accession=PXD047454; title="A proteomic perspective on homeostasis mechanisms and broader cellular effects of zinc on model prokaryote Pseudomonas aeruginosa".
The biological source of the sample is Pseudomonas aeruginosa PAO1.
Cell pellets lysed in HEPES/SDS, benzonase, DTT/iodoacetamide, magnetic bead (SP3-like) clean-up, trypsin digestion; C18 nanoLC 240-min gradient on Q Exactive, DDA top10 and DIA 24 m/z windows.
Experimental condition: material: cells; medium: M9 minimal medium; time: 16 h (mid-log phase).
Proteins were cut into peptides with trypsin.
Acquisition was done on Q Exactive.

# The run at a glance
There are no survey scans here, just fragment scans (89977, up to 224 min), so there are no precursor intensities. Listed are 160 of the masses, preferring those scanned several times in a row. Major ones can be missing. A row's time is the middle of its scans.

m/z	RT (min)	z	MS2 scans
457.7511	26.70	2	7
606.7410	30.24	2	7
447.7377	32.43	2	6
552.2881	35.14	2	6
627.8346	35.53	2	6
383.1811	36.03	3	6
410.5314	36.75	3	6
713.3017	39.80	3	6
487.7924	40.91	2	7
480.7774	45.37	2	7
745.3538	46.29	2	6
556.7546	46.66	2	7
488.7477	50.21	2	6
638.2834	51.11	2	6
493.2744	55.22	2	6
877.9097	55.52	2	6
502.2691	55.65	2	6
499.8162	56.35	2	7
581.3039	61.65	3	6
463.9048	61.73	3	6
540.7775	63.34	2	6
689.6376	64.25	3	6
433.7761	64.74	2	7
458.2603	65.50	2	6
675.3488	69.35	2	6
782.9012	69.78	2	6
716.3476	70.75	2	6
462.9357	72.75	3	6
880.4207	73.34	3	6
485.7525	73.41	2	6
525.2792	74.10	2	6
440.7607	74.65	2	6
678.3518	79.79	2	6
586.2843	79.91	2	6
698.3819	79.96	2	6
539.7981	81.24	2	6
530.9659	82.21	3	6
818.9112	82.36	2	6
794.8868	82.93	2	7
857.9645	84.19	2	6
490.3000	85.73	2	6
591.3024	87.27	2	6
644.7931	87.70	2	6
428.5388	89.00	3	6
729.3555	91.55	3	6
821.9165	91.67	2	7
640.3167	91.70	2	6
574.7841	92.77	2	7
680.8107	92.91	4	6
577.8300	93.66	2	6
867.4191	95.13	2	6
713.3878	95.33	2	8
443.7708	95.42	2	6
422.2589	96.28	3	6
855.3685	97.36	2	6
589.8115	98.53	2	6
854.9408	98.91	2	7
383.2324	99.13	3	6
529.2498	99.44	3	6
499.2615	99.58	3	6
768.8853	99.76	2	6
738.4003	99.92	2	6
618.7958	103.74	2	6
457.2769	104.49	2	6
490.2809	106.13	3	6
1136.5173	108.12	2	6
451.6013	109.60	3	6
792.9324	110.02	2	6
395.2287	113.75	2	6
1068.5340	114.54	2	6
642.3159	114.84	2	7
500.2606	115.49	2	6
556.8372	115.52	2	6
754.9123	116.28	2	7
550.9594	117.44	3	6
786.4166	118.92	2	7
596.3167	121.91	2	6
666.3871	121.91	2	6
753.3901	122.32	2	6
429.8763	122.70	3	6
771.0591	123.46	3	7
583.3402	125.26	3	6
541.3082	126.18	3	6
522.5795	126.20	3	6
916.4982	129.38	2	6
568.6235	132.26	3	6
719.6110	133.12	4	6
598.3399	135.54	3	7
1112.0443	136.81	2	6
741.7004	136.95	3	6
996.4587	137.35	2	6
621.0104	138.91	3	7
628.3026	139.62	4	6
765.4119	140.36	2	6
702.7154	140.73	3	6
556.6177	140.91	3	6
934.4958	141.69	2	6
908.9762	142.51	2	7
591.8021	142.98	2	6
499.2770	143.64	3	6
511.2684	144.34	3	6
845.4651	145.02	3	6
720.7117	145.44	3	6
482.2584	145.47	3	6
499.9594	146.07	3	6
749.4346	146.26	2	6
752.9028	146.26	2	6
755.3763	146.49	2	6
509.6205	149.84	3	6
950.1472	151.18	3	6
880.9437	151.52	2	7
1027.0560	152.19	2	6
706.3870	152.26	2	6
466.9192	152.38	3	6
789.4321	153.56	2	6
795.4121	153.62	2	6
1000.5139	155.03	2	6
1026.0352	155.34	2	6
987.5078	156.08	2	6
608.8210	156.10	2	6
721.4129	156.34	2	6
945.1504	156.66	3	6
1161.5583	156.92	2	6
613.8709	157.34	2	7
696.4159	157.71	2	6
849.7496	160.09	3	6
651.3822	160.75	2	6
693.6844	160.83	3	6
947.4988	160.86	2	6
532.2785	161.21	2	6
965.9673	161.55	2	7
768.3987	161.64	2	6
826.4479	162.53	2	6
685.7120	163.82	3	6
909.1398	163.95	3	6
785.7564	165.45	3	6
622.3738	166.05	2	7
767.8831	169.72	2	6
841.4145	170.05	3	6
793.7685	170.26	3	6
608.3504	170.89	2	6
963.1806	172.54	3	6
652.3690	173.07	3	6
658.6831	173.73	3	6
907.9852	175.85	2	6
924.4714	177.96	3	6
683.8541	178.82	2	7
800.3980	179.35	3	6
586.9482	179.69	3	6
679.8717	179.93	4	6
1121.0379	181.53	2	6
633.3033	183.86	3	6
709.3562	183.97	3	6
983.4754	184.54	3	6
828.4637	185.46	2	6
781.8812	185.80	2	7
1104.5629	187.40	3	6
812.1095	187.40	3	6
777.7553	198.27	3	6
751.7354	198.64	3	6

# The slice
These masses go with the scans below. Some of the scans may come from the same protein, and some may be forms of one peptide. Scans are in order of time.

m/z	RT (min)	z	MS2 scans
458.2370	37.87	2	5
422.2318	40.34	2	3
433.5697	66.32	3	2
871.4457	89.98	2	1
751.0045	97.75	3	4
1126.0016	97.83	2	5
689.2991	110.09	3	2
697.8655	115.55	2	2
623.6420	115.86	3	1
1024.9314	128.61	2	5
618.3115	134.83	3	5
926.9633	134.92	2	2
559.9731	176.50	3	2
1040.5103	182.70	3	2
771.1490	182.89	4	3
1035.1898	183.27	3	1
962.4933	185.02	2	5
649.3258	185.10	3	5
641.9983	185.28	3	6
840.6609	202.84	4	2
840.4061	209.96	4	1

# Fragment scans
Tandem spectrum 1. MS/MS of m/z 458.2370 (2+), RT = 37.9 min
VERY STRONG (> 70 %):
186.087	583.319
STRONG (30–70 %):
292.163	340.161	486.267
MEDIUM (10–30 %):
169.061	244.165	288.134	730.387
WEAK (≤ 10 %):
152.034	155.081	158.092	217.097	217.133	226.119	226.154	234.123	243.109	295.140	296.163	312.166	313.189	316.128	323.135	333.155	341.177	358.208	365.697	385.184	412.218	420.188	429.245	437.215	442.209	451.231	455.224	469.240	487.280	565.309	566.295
Interpreted peaks:
| m/z | ion |
|---|---|
| 155.081 | int(PG) |
| 158.092 | a2 |
| 169.061 | b2-NH3 |
| 186.087 | b2 |
| 226.119 | int(PGA) |
| 226.154 | y2-H2O |
| 243.109 | int(GAN) |
| 244.165 | y2 |
| 292.163 | y6++ |
| 316.128 | b3-NH3 |
| 333.155 | b3 |
| 340.161 | int(PGAN) |
| 358.208 | y3 |
| 365.697 | y7++ |
| 412.218 | y4-NH3 |
| 429.245 | y4 |
| 437.215 | int(PGANP) |
| 469.240 | y5-NH3 |
| 486.267 | y5 |
| 566.295 | y6-NH3 |
| 583.319 | y6 |
| 730.387 | y7 |
Match: ANFPGANPK
How sure: very high
Close rivals: n/a

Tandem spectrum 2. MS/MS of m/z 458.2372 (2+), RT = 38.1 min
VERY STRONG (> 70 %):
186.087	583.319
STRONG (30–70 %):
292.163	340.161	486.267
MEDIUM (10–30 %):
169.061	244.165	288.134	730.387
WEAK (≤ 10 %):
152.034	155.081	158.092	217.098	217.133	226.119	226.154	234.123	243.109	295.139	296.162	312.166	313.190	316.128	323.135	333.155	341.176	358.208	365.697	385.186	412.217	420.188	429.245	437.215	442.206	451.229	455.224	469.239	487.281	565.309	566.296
The same precursor as scan 1 and at about the same time. Shared peaks include scan 1's y2, y3, y4, y5, y6, y6++, y7 and y7++.
Interpreted peaks:
| m/z | ion |
|---|---|
| 155.081 | int(PG) |
| 158.092 | a2 |
| 169.061 | b2-NH3 |
| 186.087 | b2 |
| 226.119 | int(PGA) |
| 226.154 | y2-H2O |
| 243.109 | int(GAN) |
| 244.165 | y2 |
| 292.163 | y6++ |
| 316.128 | b3-NH3 |
| 333.155 | b3 |
| 340.161 | int(PGAN) |
| 358.208 | y3 |
| 365.697 | y7++ |
| 412.217 | y4-NH3 |
| 429.245 | y4 |
| 437.215 | int(PGANP) |
| 469.239 | y5-NH3 |
| 486.267 | y5 |
| 566.296 | y6-NH3 |
| 583.319 | y6 |
| 730.387 | y7 |
Match: ANFPGANPK
How sure: very high
Close rivals: n/a

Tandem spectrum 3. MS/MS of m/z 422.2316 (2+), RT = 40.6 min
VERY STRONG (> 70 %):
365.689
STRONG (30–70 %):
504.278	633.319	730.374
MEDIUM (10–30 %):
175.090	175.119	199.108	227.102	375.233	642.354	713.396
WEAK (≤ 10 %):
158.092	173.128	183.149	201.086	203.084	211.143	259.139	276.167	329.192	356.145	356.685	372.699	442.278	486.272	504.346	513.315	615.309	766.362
Interpreted peaks:
| m/z | ion |
|---|---|
| 158.092 | y1-NH3 |
| 175.119 | y1 |
| 183.149 | a2 |
| 199.108 | int(PE-CO) |
| 211.143 | b2 |
| 227.102 | int(PE) |
| 259.139 | y2-NH3 |
| 276.167 | y2 |
| 356.145 | int(PEE) |
| 356.685 | y6-H2O++ |
| 365.689 | y6++ |
| 375.233 | y3 |
| 486.272 | y4-H2O |
| 504.278 | y4 |
| 615.309 | y5-H2O |
| 633.319 | y5 |
| 730.374 | y6 |
Match: LPEEVTR
How sure: very high
Close rivals: n/a

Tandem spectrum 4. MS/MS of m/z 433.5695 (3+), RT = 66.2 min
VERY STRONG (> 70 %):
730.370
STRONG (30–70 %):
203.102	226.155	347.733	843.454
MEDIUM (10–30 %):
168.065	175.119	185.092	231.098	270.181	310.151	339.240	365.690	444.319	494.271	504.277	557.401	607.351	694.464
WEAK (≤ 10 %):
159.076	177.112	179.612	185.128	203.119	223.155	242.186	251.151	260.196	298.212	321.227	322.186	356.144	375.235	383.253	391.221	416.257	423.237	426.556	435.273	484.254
Against scan 3, the neutral mass is about 455.24 Da heavier. The peaks in common include that scan's y1, y3, y4, y6 and y6++.
Interpreted peaks:
| m/z | ion |
|---|---|
| 175.119 | y1 |
| 203.102 | a2 |
| 226.155 | int(PK) |
| 231.098 | b2 |
| 242.186 | int(KL) |
| 339.240 | int(PKL) |
| 356.144 | int(PEE) |
| 365.690 | y6++ |
| 375.235 | y3 |
| 504.277 | y4 |
| 730.370 | y6 |
| 843.454 | y7 |
Match: TEPKLPEEVTR
How sure: very high
Close rivals: n/a
Likely also present: TAHIALLK [z=2] - y2 260.196, b3 310.151, b4 423.237, y4 444.319, b5 494.271, y5 557.401, y6 694.464

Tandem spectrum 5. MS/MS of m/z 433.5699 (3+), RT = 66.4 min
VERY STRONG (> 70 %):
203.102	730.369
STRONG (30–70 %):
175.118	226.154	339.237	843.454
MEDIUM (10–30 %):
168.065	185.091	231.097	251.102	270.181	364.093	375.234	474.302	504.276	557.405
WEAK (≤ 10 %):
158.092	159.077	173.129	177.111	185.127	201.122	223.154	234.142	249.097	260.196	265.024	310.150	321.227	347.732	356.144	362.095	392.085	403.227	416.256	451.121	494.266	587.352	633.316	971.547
Same precursor as scan 4 and at about the same time. Recurring here: scan 4's b2, y1, y3, y4, y6 and y7.
Interpreted peaks:
| m/z | ion |
|---|---|
| 158.092 | y1-NH3 |
| 173.129 | int(VT-CO) |
| 175.118 | y1 |
| 201.122 | int(VT) |
| 203.102 | a2 |
| 226.154 | int(PK) |
| 231.097 | b2 |
| 339.237 | int(PKL) |
| 356.144 | int(PEE) |
| 375.234 | y3 |
| 504.276 | y4 |
| 633.316 | y5 |
| 730.369 | y6 |
| 843.454 | y7 |
| 971.547 | y8 |
Match: TEPKLPEEVTR
How sure: very high
Close rivals: n/a

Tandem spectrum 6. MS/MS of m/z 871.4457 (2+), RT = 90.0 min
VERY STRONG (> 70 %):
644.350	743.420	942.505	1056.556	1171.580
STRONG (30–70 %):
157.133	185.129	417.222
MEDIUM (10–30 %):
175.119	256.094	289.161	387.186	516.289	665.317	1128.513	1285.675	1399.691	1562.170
Interpreted peaks:
| m/z | ion |
|---|---|
| 157.133 | a2 |
| 175.119 | y1 |
| 185.129 | b2 |
| 289.161 | y2 |
| 387.186 | int(LGTD) |
| 417.222 | y3 |
| 516.289 | y4 |
| 644.350 | y5 |
| 743.420 | y6 |
| 942.505 | y8 |
| 1056.556 | y9 |
| 1171.580 | y10 |
| 1399.691 | y12 |
Match: ALGTDLDNAQVQVQNR
How sure: very high
Close rivals: n/a

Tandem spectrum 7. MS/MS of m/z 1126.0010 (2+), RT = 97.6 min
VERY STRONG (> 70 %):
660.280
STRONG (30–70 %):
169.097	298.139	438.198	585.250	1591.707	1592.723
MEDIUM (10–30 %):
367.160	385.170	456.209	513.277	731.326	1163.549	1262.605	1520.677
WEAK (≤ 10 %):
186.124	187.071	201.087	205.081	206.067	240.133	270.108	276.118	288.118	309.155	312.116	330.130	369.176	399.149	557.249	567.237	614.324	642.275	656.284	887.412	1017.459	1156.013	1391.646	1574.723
Interpreted peaks:
| m/z | ion |
|---|---|
| 169.097 | b2-NH3 |
| 186.124 | b2 |
| 187.071 | y2-H2O |
| 201.087 | int(EA) |
| 205.081 | y2 |
| 240.133 | int(APA) |
| 270.108 | int(AES-H2O) |
| 276.118 | y3 |
| 288.118 | int(AES) |
| 298.139 | int(EAP) |
| 312.116 | int(EEA-H2O) |
| 330.130 | int(EEA) |
| 369.176 | int(EAPA) |
| 385.170 | int(PAES) |
| 456.209 | int(PAESA) |
| 513.277 | b6 |
| 585.250 | int(PAESAE) |
| 614.324 | b7 |
| 642.275 | y7-H2O |
| 660.280 | y7 |
| 731.326 | y8 |
| 887.412 | b10 |
| 1163.549 | b12 |
| 1262.605 | b13 |
| 1391.646 | b14 |
| 1520.677 | b15 |
| 1574.723 | b16-NH3 |
| 1591.707 | b16 |
| 1592.723 | b16 iso1 |
Match: GKQGAATSADEFVEEAPAESAEG
How sure: very high
Close rivals: n/a

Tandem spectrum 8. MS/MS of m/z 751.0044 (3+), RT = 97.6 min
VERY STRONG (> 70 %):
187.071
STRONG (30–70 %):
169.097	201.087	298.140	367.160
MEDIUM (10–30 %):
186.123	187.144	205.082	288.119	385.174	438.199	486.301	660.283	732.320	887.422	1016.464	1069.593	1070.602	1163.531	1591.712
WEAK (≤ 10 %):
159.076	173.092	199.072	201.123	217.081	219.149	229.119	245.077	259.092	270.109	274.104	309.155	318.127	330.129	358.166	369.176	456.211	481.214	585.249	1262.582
Same neutral mass as scan 7, at another charge and at about the same time. The peaks in common include scan 7's b2, b10, b12, b16, y2 and y7.
Interpreted peaks:
| m/z | ion |
|---|---|
| 159.076 | int(SA) |
| 169.097 | b2-NH3 |
| 173.092 | int(AT) |
| 186.123 | b2 |
| 187.071 | y2-H2O |
| 199.072 | int(ES-H2O) |
| 201.087 | int(EA) |
| 201.123 | int(VE-CO) |
| 205.082 | y2 |
| 217.081 | int(ES) |
| 229.119 | int(VE) |
| 245.077 | int(DE) |
| 259.092 | int(EE) |
| 270.109 | int(AES-H2O) |
| 274.104 | int(SAD) |
| 288.119 | int(AES) |
| 298.140 | int(EAP) |
| 330.129 | int(EEA) |
| 369.176 | int(EAPA) |
| 385.174 | int(PAES) |
| 456.211 | int(PAESA) |
| 585.249 | int(PAESAE) |
| 660.283 | y7 |
| 887.422 | b10 |
| 1016.464 | b11 |
| 1163.531 | b12 |
| 1591.712 | b16 |
Match: GKQGAATSADEFVEEAPAESAEG
How sure: high
Close rivals: n/a

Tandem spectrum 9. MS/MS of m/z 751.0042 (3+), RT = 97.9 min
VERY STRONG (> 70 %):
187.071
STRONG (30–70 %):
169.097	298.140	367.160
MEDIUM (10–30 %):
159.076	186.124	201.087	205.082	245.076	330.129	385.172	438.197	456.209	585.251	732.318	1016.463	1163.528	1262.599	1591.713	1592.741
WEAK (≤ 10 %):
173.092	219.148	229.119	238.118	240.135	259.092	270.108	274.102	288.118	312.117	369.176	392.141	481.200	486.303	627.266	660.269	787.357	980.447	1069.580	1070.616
The same precursor as scan 8 and at about the same time. Recurring here: that scan's b2, b11, b12, b16 and y2.
Interpreted peaks:
| m/z | ion |
|---|---|
| 169.097 | b2-NH3 |
| 186.124 | b2 |
| 187.071 | y2-H2O |
| 205.082 | y2 |
| 240.135 | int(APA) |
| 270.108 | int(AES-H2O) |
| 274.102 | int(SAD) |
| 288.118 | int(AES) |
| 298.140 | int(EAP) |
| 312.117 | int(EEA-H2O) |
| 330.129 | int(EEA) |
| 369.176 | int(EAPA) |
| 385.172 | int(PAES) |
| 456.209 | int(PAESA) |
| 585.251 | int(PAESAE) |
| 787.357 | b16-H2O++ |
| 1016.463 | b11 |
| 1163.528 | b12 |
| 1262.599 | b13 |
| 1591.713 | b16 |
Match: GKQGAATSADEFVEEAPAESAEG
How sure: high
Close rivals: n/a

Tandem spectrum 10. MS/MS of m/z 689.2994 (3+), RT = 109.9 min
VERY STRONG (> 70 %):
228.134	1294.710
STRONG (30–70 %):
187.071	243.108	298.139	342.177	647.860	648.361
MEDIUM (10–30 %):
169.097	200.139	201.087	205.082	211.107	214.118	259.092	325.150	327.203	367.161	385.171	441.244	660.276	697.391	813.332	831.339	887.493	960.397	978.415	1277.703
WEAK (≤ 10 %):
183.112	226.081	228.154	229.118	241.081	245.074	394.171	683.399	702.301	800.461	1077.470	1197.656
Relative to scan 7, the neutral mass is about 185.11 Da lighter. Shared peaks include that scan's y2 and y7. Shifted by that mass: scan 7's b10 to 702.301 (b8 here), b13 to 1077.470 (b11 here).
Interpreted peaks:
| m/z | ion |
|---|---|
| 187.071 | y2-H2O |
| 205.082 | y2 |
| 660.276 | y7 |
| 702.301 | b8 |
| 813.332 | b9-H2O |
| 831.339 | b9 |
| 960.397 | b10-H2O |
| 978.415 | b10 |
| 1077.470 | b11 |
Match: QGAATSADEFVEEAPAESAEG
How sure: high
Close rivals: n/a

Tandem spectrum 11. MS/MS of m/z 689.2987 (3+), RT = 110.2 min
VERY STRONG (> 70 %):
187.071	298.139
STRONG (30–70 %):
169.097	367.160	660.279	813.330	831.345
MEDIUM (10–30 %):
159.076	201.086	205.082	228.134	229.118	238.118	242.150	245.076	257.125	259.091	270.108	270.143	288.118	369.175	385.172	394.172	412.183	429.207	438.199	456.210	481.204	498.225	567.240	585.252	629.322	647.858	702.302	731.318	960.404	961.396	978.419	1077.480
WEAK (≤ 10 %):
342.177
The same precursor as scan 10 and at about the same time. The peaks in common include scan 10's b8, b9, b10, b11, y2 and y7.
Interpreted peaks:
| m/z | ion |
|---|---|
| 159.076 | int(SA) |
| 169.097 | int(AP) |
| 187.071 | y2-H2O |
| 201.086 | int(EA) |
| 205.082 | y2 |
| 229.118 | int(VE) |
| 245.076 | int(DE) |
| 257.125 | b3 |
| 259.091 | int(EE) |
| 270.108 | int(AES-H2O) |
| 288.118 | int(AES) |
| 298.139 | int(EAP) |
| 369.175 | int(EAPA) |
| 385.172 | int(PAES) |
| 412.183 | b5-NH3 |
| 429.207 | b5 |
| 456.210 | int(PAESA) |
| 498.225 | b6-H2O |
| 585.252 | int(PAESAE) |
| 660.279 | y7 |
| 702.302 | b8 |
| 731.318 | y8 |
| 813.330 | b9-H2O |
| 831.345 | b9 |
| 960.404 | b10-H2O |
| 961.396 | b10-NH3 |
| 978.419 | b10 |
| 1077.480 | b11 |
Match: QGAATSADEFVEEAPAESAEG
How sure: high
Close rivals: n/a

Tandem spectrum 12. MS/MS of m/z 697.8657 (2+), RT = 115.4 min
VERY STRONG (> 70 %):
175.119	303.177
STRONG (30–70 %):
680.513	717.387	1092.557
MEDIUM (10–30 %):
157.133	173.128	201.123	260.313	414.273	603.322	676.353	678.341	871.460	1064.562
Interpreted peaks: -
Match: no confident match

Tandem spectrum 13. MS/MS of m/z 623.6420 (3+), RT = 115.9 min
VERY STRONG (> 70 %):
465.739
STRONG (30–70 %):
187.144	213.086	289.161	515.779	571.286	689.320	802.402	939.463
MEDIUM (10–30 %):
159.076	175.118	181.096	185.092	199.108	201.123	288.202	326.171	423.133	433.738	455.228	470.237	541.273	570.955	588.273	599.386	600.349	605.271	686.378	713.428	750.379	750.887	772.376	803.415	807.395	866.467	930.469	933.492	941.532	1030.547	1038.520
Interpreted peaks:
| m/z | ion |
|---|---|
| 159.076 | b2 |
| 175.118 | y1 |
| 289.161 | y2 |
| 326.171 | int(PDL) |
| 470.237 | y8++ |
| 570.955 | y15+++ |
| 571.286 | y15+++ iso1 |
| 588.273 | y5 |
| 689.320 | y6 |
| 802.402 | y7 |
| 807.395 | y14++ |
| 939.463 | y8 |
| 1038.520 | y9 |
Match: ASPDLTM[Oxidation]VVHLTSPDNR
How sure: very high
Close rivals: n/a

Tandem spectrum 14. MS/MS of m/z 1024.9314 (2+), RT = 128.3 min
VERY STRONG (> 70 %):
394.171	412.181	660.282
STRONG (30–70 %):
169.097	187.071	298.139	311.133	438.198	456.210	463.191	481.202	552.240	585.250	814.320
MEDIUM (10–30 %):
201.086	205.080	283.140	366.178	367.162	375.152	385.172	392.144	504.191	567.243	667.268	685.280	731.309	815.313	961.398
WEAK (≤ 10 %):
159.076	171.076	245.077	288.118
Against scan 11, the neutral mass is about 17.03 Da lighter. Shared peaks include that scan's y2, y7 and y8. Moved by the same mass: that scan's b5 to 412.181, b8 to 685.280, b9 to 814.320, b10 to 961.398.
Interpreted peaks:
| m/z | ion |
|---|---|
| 159.076 | int(SA) |
| 169.097 | int(AP) |
| 187.071 | y2-H2O |
| 201.086 | int(EA) |
| 205.080 | y2 |
| 245.077 | int(DE) |
| 283.140 | a4 |
| 288.118 | int(AES) |
| 298.139 | int(EAP) |
| 311.133 | b4 |
| 375.152 | int(TSAD) |
| 385.172 | int(PAES) |
| 392.144 | int(DEF) |
| 394.171 | b5-H2O |
| 412.181 | b5 |
| 456.210 | int(PAESA) |
| 481.202 | b6-H2O |
| 552.240 | b7-H2O |
| 585.250 | int(PAESAE) |
| 660.282 | y7 |
| 667.268 | b8-H2O |
| 685.280 | b8 |
| 731.309 | y8 |
| 814.320 | b9 |
| 961.398 | b10 |
Match: [Gln->pyro-Glu]-QGAATSADEFVEEAPAESAEG
How sure: high
Close rivals: n/a

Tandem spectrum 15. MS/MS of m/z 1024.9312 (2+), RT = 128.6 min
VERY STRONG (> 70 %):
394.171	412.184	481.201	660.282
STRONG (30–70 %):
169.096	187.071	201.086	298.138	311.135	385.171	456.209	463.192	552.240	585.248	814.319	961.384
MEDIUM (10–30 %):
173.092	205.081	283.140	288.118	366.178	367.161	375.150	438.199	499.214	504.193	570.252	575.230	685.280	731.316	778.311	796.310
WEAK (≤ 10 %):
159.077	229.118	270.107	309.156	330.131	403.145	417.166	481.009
Same precursor as scan 14 and at about the same time. Recurring here: scan 14's b4, b5, b8, b9, b10, y2, y7 and y8.
Interpreted peaks:
| m/z | ion |
|---|---|
| 159.077 | int(SA) |
| 169.096 | int(AP) |
| 173.092 | int(AT) |
| 187.071 | y2-H2O |
| 201.086 | int(EA) |
| 205.081 | y2 |
| 229.118 | int(VE) |
| 270.107 | int(AES-H2O) |
| 283.140 | a4 |
| 288.118 | int(AES) |
| 298.138 | int(EAP) |
| 311.135 | b4 |
| 330.131 | int(EEA) |
| 375.150 | int(TSAD) |
| 385.171 | int(PAES) |
| 394.171 | b5-H2O |
| 403.145 | int(SADE) |
| 412.184 | b5 |
| 456.209 | int(PAESA) |
| 481.201 | b6-H2O |
| 499.214 | b6 |
| 552.240 | b7-H2O |
| 570.252 | b7 |
| 585.248 | int(PAESAE) |
| 660.282 | y7 |
| 685.280 | b8 |
| 731.316 | y8 |
| 796.310 | b9-H2O |
| 814.319 | b9 |
| 961.384 | b10 |
Match: [Gln->pyro-Glu]-QGAATSADEFVEEAPAESAEG
How sure: very high
Close rivals: n/a

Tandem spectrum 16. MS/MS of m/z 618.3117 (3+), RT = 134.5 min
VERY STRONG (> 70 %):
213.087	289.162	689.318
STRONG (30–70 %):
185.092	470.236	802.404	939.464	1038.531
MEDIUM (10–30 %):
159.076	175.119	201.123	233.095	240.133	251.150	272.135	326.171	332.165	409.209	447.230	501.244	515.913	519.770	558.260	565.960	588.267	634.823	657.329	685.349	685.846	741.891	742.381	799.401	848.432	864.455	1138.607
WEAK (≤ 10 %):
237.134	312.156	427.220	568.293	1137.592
Compared with scan 13, this peptide measures about 15.99 Da lighter. The peaks in common include scan 13's y1, y2, y5, y6, y7, y8, y8++ and y9. Shifted by that mass, divided by the ion's charge: that scan's y14++ to 799.401.
Interpreted peaks:
| m/z | ion |
|---|---|
| 159.076 | b2 |
| 175.119 | y1 |
| 185.092 | int(SP) |
| 213.087 | int(PD) |
| 233.095 | int(TM) |
| 237.134 | int(VH) |
| 251.150 | int(HL) |
| 272.135 | y2-NH3 |
| 289.162 | y2 |
| 326.171 | int(PDL) |
| 332.165 | int(TMV) |
| 427.220 | int(PDLT) |
| 470.236 | y8++ |
| 501.244 | y4 |
| 519.770 | y9++ |
| 558.260 | int(PDLTM) |
| 588.267 | y5 |
| 634.823 | y11++ |
| 657.329 | int(PDLTMV) |
| 685.349 | y12++ |
| 685.846 | y12++ iso1 |
| 689.318 | y6 |
| 741.891 | y13++ |
| 799.401 | y14++ |
| 802.404 | y7 |
| 939.464 | y8 |
| 1038.531 | y9 |
| 1137.592 | y10 |
Match: ASPDLTMVVHLTSPDNR
How sure: very high
Close rivals: n/a

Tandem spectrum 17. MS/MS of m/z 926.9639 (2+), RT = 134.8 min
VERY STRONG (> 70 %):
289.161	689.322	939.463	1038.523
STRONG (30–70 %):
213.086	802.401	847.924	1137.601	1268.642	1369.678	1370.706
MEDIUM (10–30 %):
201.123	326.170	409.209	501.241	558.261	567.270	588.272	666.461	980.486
Same neutral mass as scan 16, at another charge and at about the same time. Shared peaks include that scan's y2, y4, y5, y6, y7, y8, y9 and y10.
Interpreted peaks:
| m/z | ion |
|---|---|
| 213.086 | int(PD) |
| 289.161 | y2 |
| 326.170 | int(PDL) |
| 501.241 | y4 |
| 558.261 | int(PDLTM) |
| 567.270 | b6-H2O |
| 588.272 | y5 |
| 689.322 | y6 |
| 802.401 | y7 |
| 847.924 | y15++ |
| 939.463 | y8 |
| 1038.523 | y9 |
| 1137.601 | y10 |
| 1268.642 | y11 |
| 1369.678 | y12 |
Match: ASPDLTMVVHLTSPDNR
How sure: very high
Close rivals: n/a

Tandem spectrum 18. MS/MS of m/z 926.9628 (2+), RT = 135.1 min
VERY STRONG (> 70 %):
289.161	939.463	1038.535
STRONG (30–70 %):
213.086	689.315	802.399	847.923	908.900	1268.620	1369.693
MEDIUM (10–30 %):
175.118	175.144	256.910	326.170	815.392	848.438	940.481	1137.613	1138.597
Same precursor as scan 17 and at about the same time. The peaks in common include that scan's y6, y7, y8, y9, y10, y11, y12 and y15++.
Interpreted peaks:
| m/z | ion |
|---|---|
| 175.118 | y1 |
| 213.086 | int(PD) |
| 289.161 | y2 |
| 326.170 | int(PDL) |
| 689.315 | y6 |
| 802.399 | y7 |
| 815.392 | b8 |
| 847.923 | y15++ |
| 939.463 | y8 |
| 1038.535 | y9 |
| 1137.613 | y10 |
| 1268.620 | y11 |
| 1369.693 | y12 |
Match: ASPDLTMVVHLTSPDNR
How sure: very high
Close rivals: n/a

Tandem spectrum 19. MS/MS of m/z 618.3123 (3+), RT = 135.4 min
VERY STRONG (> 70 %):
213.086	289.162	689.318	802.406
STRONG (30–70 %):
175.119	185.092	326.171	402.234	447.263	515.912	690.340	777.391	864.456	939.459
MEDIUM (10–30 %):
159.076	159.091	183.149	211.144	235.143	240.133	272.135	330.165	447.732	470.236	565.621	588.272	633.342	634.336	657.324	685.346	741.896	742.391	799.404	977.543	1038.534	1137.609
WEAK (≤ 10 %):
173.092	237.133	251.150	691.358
Same precursor as scan 16. Recurring here: scan 16's y7, y8, y8++, y9, y10, y12++, y13++ and y14++.
Interpreted peaks:
| m/z | ion |
|---|---|
| 159.076 | b2 |
| 175.119 | y1 |
| 185.092 | int(SP) |
| 213.086 | int(PD) |
| 237.133 | int(VH) |
| 251.150 | int(HL) |
| 272.135 | y2-NH3 |
| 289.162 | y2 |
| 326.171 | int(PDL) |
| 330.165 | int(DLT) |
| 470.236 | y8++ |
| 565.621 | y15+++ |
| 588.272 | y5 |
| 657.324 | int(PDLTMV) |
| 685.346 | y12++ |
| 689.318 | y6 |
| 741.896 | y13++ |
| 799.404 | y14++ |
| 802.406 | y7 |
| 939.459 | y8 |
| 1038.534 | y9 |
| 1137.609 | y10 |
Match: ASPDLTMVVHLTSPDNR
How sure: very high
Close rivals: n/a

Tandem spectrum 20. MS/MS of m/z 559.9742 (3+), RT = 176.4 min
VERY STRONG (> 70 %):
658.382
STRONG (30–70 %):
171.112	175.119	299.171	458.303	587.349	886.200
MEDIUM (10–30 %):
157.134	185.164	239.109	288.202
Interpreted peaks:
| m/z | ion |
|---|---|
| 171.112 | b2 |
| 175.119 | y1 |
| 288.202 | y2 |
| 299.171 | b3 |
| 458.303 | y4 |
| 587.349 | y5 |
| 658.382 | y6 |
Match: AVQLYLNSMAEAVIR
How sure: high
Close rivals: n/a

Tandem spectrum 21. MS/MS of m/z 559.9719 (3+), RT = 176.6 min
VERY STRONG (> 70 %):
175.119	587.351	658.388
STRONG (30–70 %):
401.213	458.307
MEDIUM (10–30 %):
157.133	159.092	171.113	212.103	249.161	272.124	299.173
Same precursor as scan 20 and at about the same time. Shared peaks include that scan's b2, b3, y1, y4, y5 and y6.
Interpreted peaks:
| m/z | ion |
|---|---|
| 171.113 | b2 |
| 175.119 | y1 |
| 272.124 | int(AEA) |
| 299.173 | b3 |
| 458.307 | y4 |
| 587.351 | y5 |
| 658.388 | y6 |
Match: AVQLYLNSMAEAVIR
How sure: high
Close rivals: n/a

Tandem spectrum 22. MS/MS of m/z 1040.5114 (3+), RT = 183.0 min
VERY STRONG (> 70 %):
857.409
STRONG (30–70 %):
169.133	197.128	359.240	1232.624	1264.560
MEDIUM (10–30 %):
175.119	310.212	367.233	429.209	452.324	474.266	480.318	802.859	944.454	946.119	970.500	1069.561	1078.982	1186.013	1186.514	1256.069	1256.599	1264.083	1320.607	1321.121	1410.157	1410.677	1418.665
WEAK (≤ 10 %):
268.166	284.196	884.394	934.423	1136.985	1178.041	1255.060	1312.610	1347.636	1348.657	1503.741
Interpreted peaks:
| m/z | ion |
|---|---|
| 169.133 | int(PV-CO) |
| 175.119 | y1 |
| 197.128 | int(PV) |
| 268.166 | int(GIP) |
| 284.196 | b3 |
| 310.212 | int(IPV) |
| 359.240 | y3 |
| 367.233 | int(GIPV) |
| 429.209 | y8++ |
| 452.324 | a5 |
| 474.266 | y4 |
| 480.318 | b5 |
| 857.409 | y8 |
| 884.394 | y16++ |
| 946.119 | y27+++ |
| 970.500 | y9 |
| 1069.561 | y10 |
| 1078.982 | y20++ |
| 1186.013 | y22++ |
| 1186.514 | y22++ iso1 |
| 1232.624 | y11 |
| 1255.060 | y24-H2O++ |
| 1320.607 | y25++ |
| 1410.157 | y27-NH3++ |
| 1418.665 | y27++ |
| 1503.741 | y14 |
Match: LGIPVIGVVDTNSSPEGVDYVIPGNDDAIR, carrying a calcium ion in place of two protons (+37.947 Da) at an undetermined site
How sure: high
Close rivals: n/a

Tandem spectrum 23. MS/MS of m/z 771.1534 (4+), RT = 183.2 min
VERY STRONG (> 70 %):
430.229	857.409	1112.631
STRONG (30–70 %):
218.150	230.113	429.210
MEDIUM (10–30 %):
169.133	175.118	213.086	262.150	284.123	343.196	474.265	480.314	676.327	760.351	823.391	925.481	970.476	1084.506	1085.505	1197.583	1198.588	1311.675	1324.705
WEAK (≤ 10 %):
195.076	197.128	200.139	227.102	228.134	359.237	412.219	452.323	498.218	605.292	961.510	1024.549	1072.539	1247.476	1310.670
Against scan 22, this peptide measures about 37.93 Da lighter. The peaks in common include scan 22's b5, y1, y3, y4, y8 and y8++.
Interpreted peaks:
| m/z | ion |
|---|---|
| 175.118 | y1 |
| 284.123 | int(PEG) |
| 359.237 | y3 |
| 429.210 | y8++ |
| 452.323 | a5 |
| 474.265 | y4 |
| 480.314 | b5 |
| 498.218 | int(PEGVD) |
| 760.351 | y7 |
| 857.409 | y8 |
Match: LGIPVIGVVDTNSSPEGVDYVIPGNDDAIR
How sure: low
Close rivals: n/a

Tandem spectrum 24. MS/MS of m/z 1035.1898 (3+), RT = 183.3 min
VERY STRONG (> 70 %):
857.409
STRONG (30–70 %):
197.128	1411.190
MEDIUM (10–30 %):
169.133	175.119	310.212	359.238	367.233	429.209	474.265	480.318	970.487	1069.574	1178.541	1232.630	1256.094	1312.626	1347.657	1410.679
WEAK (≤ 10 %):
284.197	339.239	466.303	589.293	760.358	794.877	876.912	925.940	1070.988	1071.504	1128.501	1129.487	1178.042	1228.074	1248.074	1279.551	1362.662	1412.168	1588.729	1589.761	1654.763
Relative to scan 22, the neutral mass is about 15.96 Da lighter. Recurring here: scan 22's y1, y3, y4, y8, y8++, y9, y10 and y11. Moved by the same mass, divided by the ion's charge: that scan's y20++ to 1070.988, y22++ to 1178.042, y25++ to 1312.626, y27++ to 1410.679.
Interpreted peaks:
| m/z | ion |
|---|---|
| 169.133 | int(PV-CO) |
| 175.119 | y1 |
| 197.128 | int(PV) |
| 284.197 | b3 |
| 310.212 | int(IPV) |
| 359.238 | y3 |
| 367.233 | int(GIPV) |
| 429.209 | y8++ |
| 466.303 | int(PVIGV) |
| 474.265 | y4 |
| 480.318 | b5 |
| 589.293 | y5 |
| 760.358 | y7 |
| 857.409 | y8 |
| 970.487 | y9 |
| 1069.574 | y10 |
| 1070.988 | y20++ |
| 1128.501 | y21++ |
| 1178.042 | y22++ |
| 1178.541 | y22++ iso1 |
| 1232.630 | y11 |
| 1256.094 | y24++ |
| 1312.626 | y25++ |
| 1347.657 | y12 |
| 1410.679 | y27++ |
| 1411.190 | y27++ iso1 |
| 1654.763 | y15 |
Match: LGIPVIGVVDTNSSPEGVDYVIPGNDDAIR and a sodium ion in place of a proton (+21.982 Da), position not fixed by the fragments
How sure: high
Close rivals: n/a

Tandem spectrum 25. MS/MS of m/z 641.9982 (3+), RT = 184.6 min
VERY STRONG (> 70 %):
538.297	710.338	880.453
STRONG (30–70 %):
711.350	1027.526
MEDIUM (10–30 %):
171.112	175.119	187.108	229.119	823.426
Interpreted peaks:
| m/z | ion |
|---|---|
| 171.112 | int(GL) |
| 175.119 | y1 |
| 229.119 | b2 |
| 538.297 | y4 |
| 710.338 | y6 |
| 823.426 | y7 |
| 880.453 | y8 |
| 1027.526 | y9 |
Match: LDGVGDVQLFGLGDYSLR
How sure: high
Close rivals: n/a

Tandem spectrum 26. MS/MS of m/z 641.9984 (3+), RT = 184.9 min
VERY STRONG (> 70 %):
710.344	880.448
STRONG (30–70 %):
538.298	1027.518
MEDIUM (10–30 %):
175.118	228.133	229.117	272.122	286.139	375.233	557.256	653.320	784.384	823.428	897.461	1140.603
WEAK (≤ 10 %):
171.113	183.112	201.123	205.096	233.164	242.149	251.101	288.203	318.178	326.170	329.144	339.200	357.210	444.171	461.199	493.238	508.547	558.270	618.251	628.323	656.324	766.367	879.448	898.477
The same precursor as scan 25 and at about the same time. Recurring here: that scan's b2, y1, y4, y6, y7, y8 and y9.
Interpreted peaks:
| m/z | ion |
|---|---|
| 171.113 | int(GL) |
| 175.118 | y1 |
| 201.123 | a2 |
| 205.096 | int(FG) |
| 228.133 | int(VQ) |
| 229.117 | b2 |
| 242.149 | int(QL) |
| 251.101 | int(YS) |
| 272.122 | int(DGV) |
| 286.139 | b3 |
| 288.203 | y2 |
| 318.178 | int(LFG) |
| 329.144 | int(DGVG) |
| 375.233 | y3 |
| 538.298 | y4 |
| 557.256 | b6 |
| 653.320 | y5 |
| 656.324 | b7 |
| 710.344 | y6 |
| 766.367 | b8-H2O |
| 784.384 | b8 |
| 823.428 | y7 |
| 879.448 | b9-H2O |
| 880.448 | y8 |
| 897.461 | b9 |
| 1027.518 | y9 |
| 1140.603 | y10 |
Match: LDGVGDVQLFGLGDYSLR
How sure: very high
Close rivals: n/a

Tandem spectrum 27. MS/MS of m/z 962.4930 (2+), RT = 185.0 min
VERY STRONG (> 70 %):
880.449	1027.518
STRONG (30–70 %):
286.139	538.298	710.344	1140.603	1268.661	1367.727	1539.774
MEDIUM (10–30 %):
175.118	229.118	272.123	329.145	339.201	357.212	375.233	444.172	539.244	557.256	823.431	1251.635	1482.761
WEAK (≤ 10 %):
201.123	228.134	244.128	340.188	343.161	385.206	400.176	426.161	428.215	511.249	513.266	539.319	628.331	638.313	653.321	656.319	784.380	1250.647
The same neutral mass as scan 25, at another charge and at about the same time. Recurring here: that scan's b2, y1, y4, y6, y7, y8 and y9.
Interpreted peaks:
| m/z | ion |
|---|---|
| 175.118 | y1 |
| 201.123 | a2 |
| 228.134 | int(VQ) |
| 229.118 | b2 |
| 272.123 | int(DGV) |
| 286.139 | b3 |
| 329.145 | int(DGVG) |
| 343.161 | int(DVQ) |
| 357.212 | a4 |
| 375.233 | y3 |
| 385.206 | b4 |
| 538.298 | y4 |
| 539.244 | b6-H2O |
| 557.256 | b6 |
| 628.331 | a7 |
| 638.313 | b7-H2O |
| 653.321 | y5 |
| 656.319 | b7 |
| 710.344 | y6 |
| 784.380 | b8 |
| 823.431 | y7 |
| 880.449 | y8 |
| 1027.518 | y9 |
| 1140.603 | y10 |
| 1250.647 | y11-H2O |
| 1251.635 | y11-NH3 |
| 1268.661 | y11 |
| 1367.727 | y12 |
| 1482.761 | y13 |
| 1539.774 | y14 |
Match: LDGVGDVQLFGLGDYSLR
How sure: very high
Close rivals: n/a

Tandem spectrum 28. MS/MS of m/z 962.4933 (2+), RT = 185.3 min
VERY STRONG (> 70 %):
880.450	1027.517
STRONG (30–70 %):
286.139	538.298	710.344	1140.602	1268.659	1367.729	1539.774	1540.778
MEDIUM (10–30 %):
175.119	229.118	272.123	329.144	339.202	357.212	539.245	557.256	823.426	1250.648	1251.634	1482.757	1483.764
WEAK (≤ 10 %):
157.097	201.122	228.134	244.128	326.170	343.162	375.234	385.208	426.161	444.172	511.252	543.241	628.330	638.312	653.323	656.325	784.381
Same precursor as scan 27 and at about the same time. Recurring here: scan 27's y7, y8, y9, y10, y11, y12, y13 and y14.
Interpreted peaks:
| m/z | ion |
|---|---|
| 157.097 | int(GV) |
| 175.119 | y1 |
| 201.122 | a2 |
| 228.134 | int(VQ) |
| 229.118 | b2 |
| 272.123 | int(DGV) |
| 286.139 | b3 |
| 329.144 | int(DGVG) |
| 343.162 | int(DVQ) |
| 357.212 | a4 |
| 375.234 | y3 |
| 385.208 | b4 |
| 538.298 | y4 |
| 539.245 | b6-H2O |
| 557.256 | b6 |
| 628.330 | a7 |
| 638.312 | b7-H2O |
| 653.323 | y5 |
| 656.325 | b7 |
| 710.344 | y6 |
| 784.381 | b8 |
| 823.426 | y7 |
| 880.450 | y8 |
| 1027.517 | y9 |
| 1140.602 | y10 |
| 1250.648 | y11-H2O |
| 1251.634 | y11-NH3 |
| 1268.659 | y11 |
| 1367.729 | y12 |
| 1482.757 | y13 |
| 1483.764 | y13 iso1 |
| 1539.774 | y14 |
| 1540.778 | y14 iso1 |
Match: LDGVGDVQLFGLGDYSLR
How sure: very high
Close rivals: n/a

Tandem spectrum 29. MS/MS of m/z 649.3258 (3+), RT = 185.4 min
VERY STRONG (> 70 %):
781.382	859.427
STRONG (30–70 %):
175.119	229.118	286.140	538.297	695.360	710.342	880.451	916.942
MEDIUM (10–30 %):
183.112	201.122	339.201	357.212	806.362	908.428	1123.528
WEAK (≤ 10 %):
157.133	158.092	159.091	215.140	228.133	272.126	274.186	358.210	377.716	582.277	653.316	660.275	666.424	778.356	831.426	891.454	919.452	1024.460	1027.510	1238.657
Against scan 26, this peptide measures about 21.98 Da heavier. Recurring here: scan 26's b2, b3, y1, y4, y5, y6, y8 and y9. Moved by the same mass: scan 26's b8 to 806.362, b9 to 919.452.
Interpreted peaks:
| m/z | ion |
|---|---|
| 158.092 | y1-NH3 |
| 175.119 | y1 |
| 201.122 | a2 |
| 228.133 | int(VQ) |
| 229.118 | b2 |
| 286.140 | b3 |
| 358.210 | y3-NH3 |
| 538.297 | y4 |
| 653.316 | y5 |
| 710.342 | y6 |
| 781.382 | y14++ |
| 806.362 | b8 |
| 859.427 | y16++ |
| 880.451 | y8 |
| 891.454 | a9 |
| 908.428 | y17-NH3++ |
| 916.942 | y17++ |
| 919.452 | b9 |
| 1027.510 | y9 |
| 1123.528 | b11 |
Match: LDGVGDVQLFGLGDYSLR, carrying a sodium ion in place of a proton (+21.982 Da) at an undetermined site
How sure: high
Close rivals: n/a

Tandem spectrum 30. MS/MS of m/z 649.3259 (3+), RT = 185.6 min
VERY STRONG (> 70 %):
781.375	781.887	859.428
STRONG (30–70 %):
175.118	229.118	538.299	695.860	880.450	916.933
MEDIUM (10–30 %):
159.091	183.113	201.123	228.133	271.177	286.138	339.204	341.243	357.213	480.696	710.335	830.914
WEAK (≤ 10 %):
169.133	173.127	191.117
Interpreted peaks:
| m/z | ion |
|---|---|
| 175.118 | y1 |
| 201.123 | a2 |
| 228.133 | int(VQ) |
| 229.118 | b2 |
| 271.177 | y2-NH3 |
| 286.138 | b3 |
| 538.299 | y4 |
| 710.335 | y6 |
| 781.375 | y14++ |
| 830.914 | y15++ |
| 859.428 | y16++ |
| 880.450 | y8 |
| 916.933 | y17++ |
Match: LDGVGDVQLFGLGDYSLR + a sodium ion in place of a proton (+21.982 Da) (site open)
How sure: low
Close rivals: n/a

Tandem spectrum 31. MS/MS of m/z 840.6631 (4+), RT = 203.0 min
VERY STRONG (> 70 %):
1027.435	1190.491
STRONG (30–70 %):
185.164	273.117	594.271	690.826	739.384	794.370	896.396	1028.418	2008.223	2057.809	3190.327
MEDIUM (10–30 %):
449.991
Interpreted peaks:
| m/z | ion |
|---|---|
| 185.164 | a2 |
| 594.271 | y6 |
| 739.384 | b8-H2O |
| 896.396 | y9 |
| 1027.435 | y10 |
| 1190.491 | y11 |
Match: VIGETVASPLEQAITGVENM[Oxidation]LYMSSQSTSDGK with an M+1 precursor
How sure: low
Close rivals: n/a

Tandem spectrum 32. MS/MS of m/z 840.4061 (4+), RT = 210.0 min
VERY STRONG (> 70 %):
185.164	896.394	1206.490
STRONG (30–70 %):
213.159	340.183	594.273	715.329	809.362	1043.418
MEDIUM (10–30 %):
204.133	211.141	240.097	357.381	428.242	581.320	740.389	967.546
Interpreted peaks:
| m/z | ion |
|---|---|
| 185.164 | a2 |
| 204.133 | y2 |
| 213.159 | b2 |
| 340.183 | int(PLE) |
| 594.273 | y6 |
| 809.362 | y8 |
| 896.394 | y9 |
| 967.546 | b10 |
| 1206.490 | y11 |
Match: VIGETVASPLEQAITGVENMLYM[Oxidation]SSQSTSDGK
How sure: high
Close rivals: n/a

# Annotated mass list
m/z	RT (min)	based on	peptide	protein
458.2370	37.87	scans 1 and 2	ANFPGANPK	mexF
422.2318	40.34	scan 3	LPEEVTR	mexF
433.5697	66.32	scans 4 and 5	TEPKLPEEVTR	mexF
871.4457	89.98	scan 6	ALGTDLDNAQVQVQNR	mexF
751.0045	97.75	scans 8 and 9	GKQGAATSADEFVEEAPAESAEG	rpsB
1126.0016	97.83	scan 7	GKQGAATSADEFVEEAPAESAEG	rpsB
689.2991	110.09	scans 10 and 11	QGAATSADEFVEEAPAESAEG	rpsB
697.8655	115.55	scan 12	unknown	-
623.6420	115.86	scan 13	ASPDLTM[Oxidation]VVHLTSPDNR	mexF
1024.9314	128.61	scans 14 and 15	[Gln->pyro-Glu]-QGAATSADEFVEEAPAESAEG	rpsB
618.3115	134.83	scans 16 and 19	ASPDLTMVVHLTSPDNR	mexF
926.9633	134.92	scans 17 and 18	ASPDLTMVVHLTSPDNR	mexF
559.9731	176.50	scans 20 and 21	AVQLYLNSMAEAVIR	rpsB
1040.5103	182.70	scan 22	LGIPVIGVVDTNSSPEGVDYVIPGNDDAIR plus a calcium ion in place of two protons (+37.947 Da), site not determined	rpsB
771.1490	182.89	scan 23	LGIPVIGVVDTNSSPEGVDYVIPGNDDAIR (uncertain)	rpsB, if the peptide is right
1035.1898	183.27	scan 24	LGIPVIGVVDTNSSPEGVDYVIPGNDDAIR, carrying a sodium ion in place of a proton (+21.982 Da) at an undetermined site	rpsB
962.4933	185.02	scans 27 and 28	LDGVGDVQLFGLGDYSLR	mexF
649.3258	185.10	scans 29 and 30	LDGVGDVQLFGLGDYSLR + a sodium ion in place of a proton (+21.982 Da) (site open)	mexF
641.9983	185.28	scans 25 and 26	LDGVGDVQLFGLGDYSLR	mexF
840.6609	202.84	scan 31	VIGETVASPLEQAITGVENM[Oxidation]LYMSSQSTSDGK with an M+1 precursor (uncertain)	mexF, if the peptide is right
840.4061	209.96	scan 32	VIGETVASPLEQAITGVENMLYM[Oxidation]SSQSTSDGK	mexF

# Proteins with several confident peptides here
- Scans 1, 2, 3, 4, 5, 6, 13, 16, 17, 18, 19, 25, 26, 27, 28, 29 and 32: 7 peptides of Efflux pump membrane transporter (mexF, Q9I0Y8). These scans cover residues 49-89, 97-112, 116-126, 134-150 and 171-188 of its 1062 residues. Scans 30 and 31 may belong here too.
- Scans 7, 8, 9, 10, 11, 14, 15, 20, 21, 22 and 24: 4 peptides of Small ribosomal subunit protein uS2 (rpsB, O82850). These scans cover residues 179-246 of its 246 residues. Scan 23 may belong here too.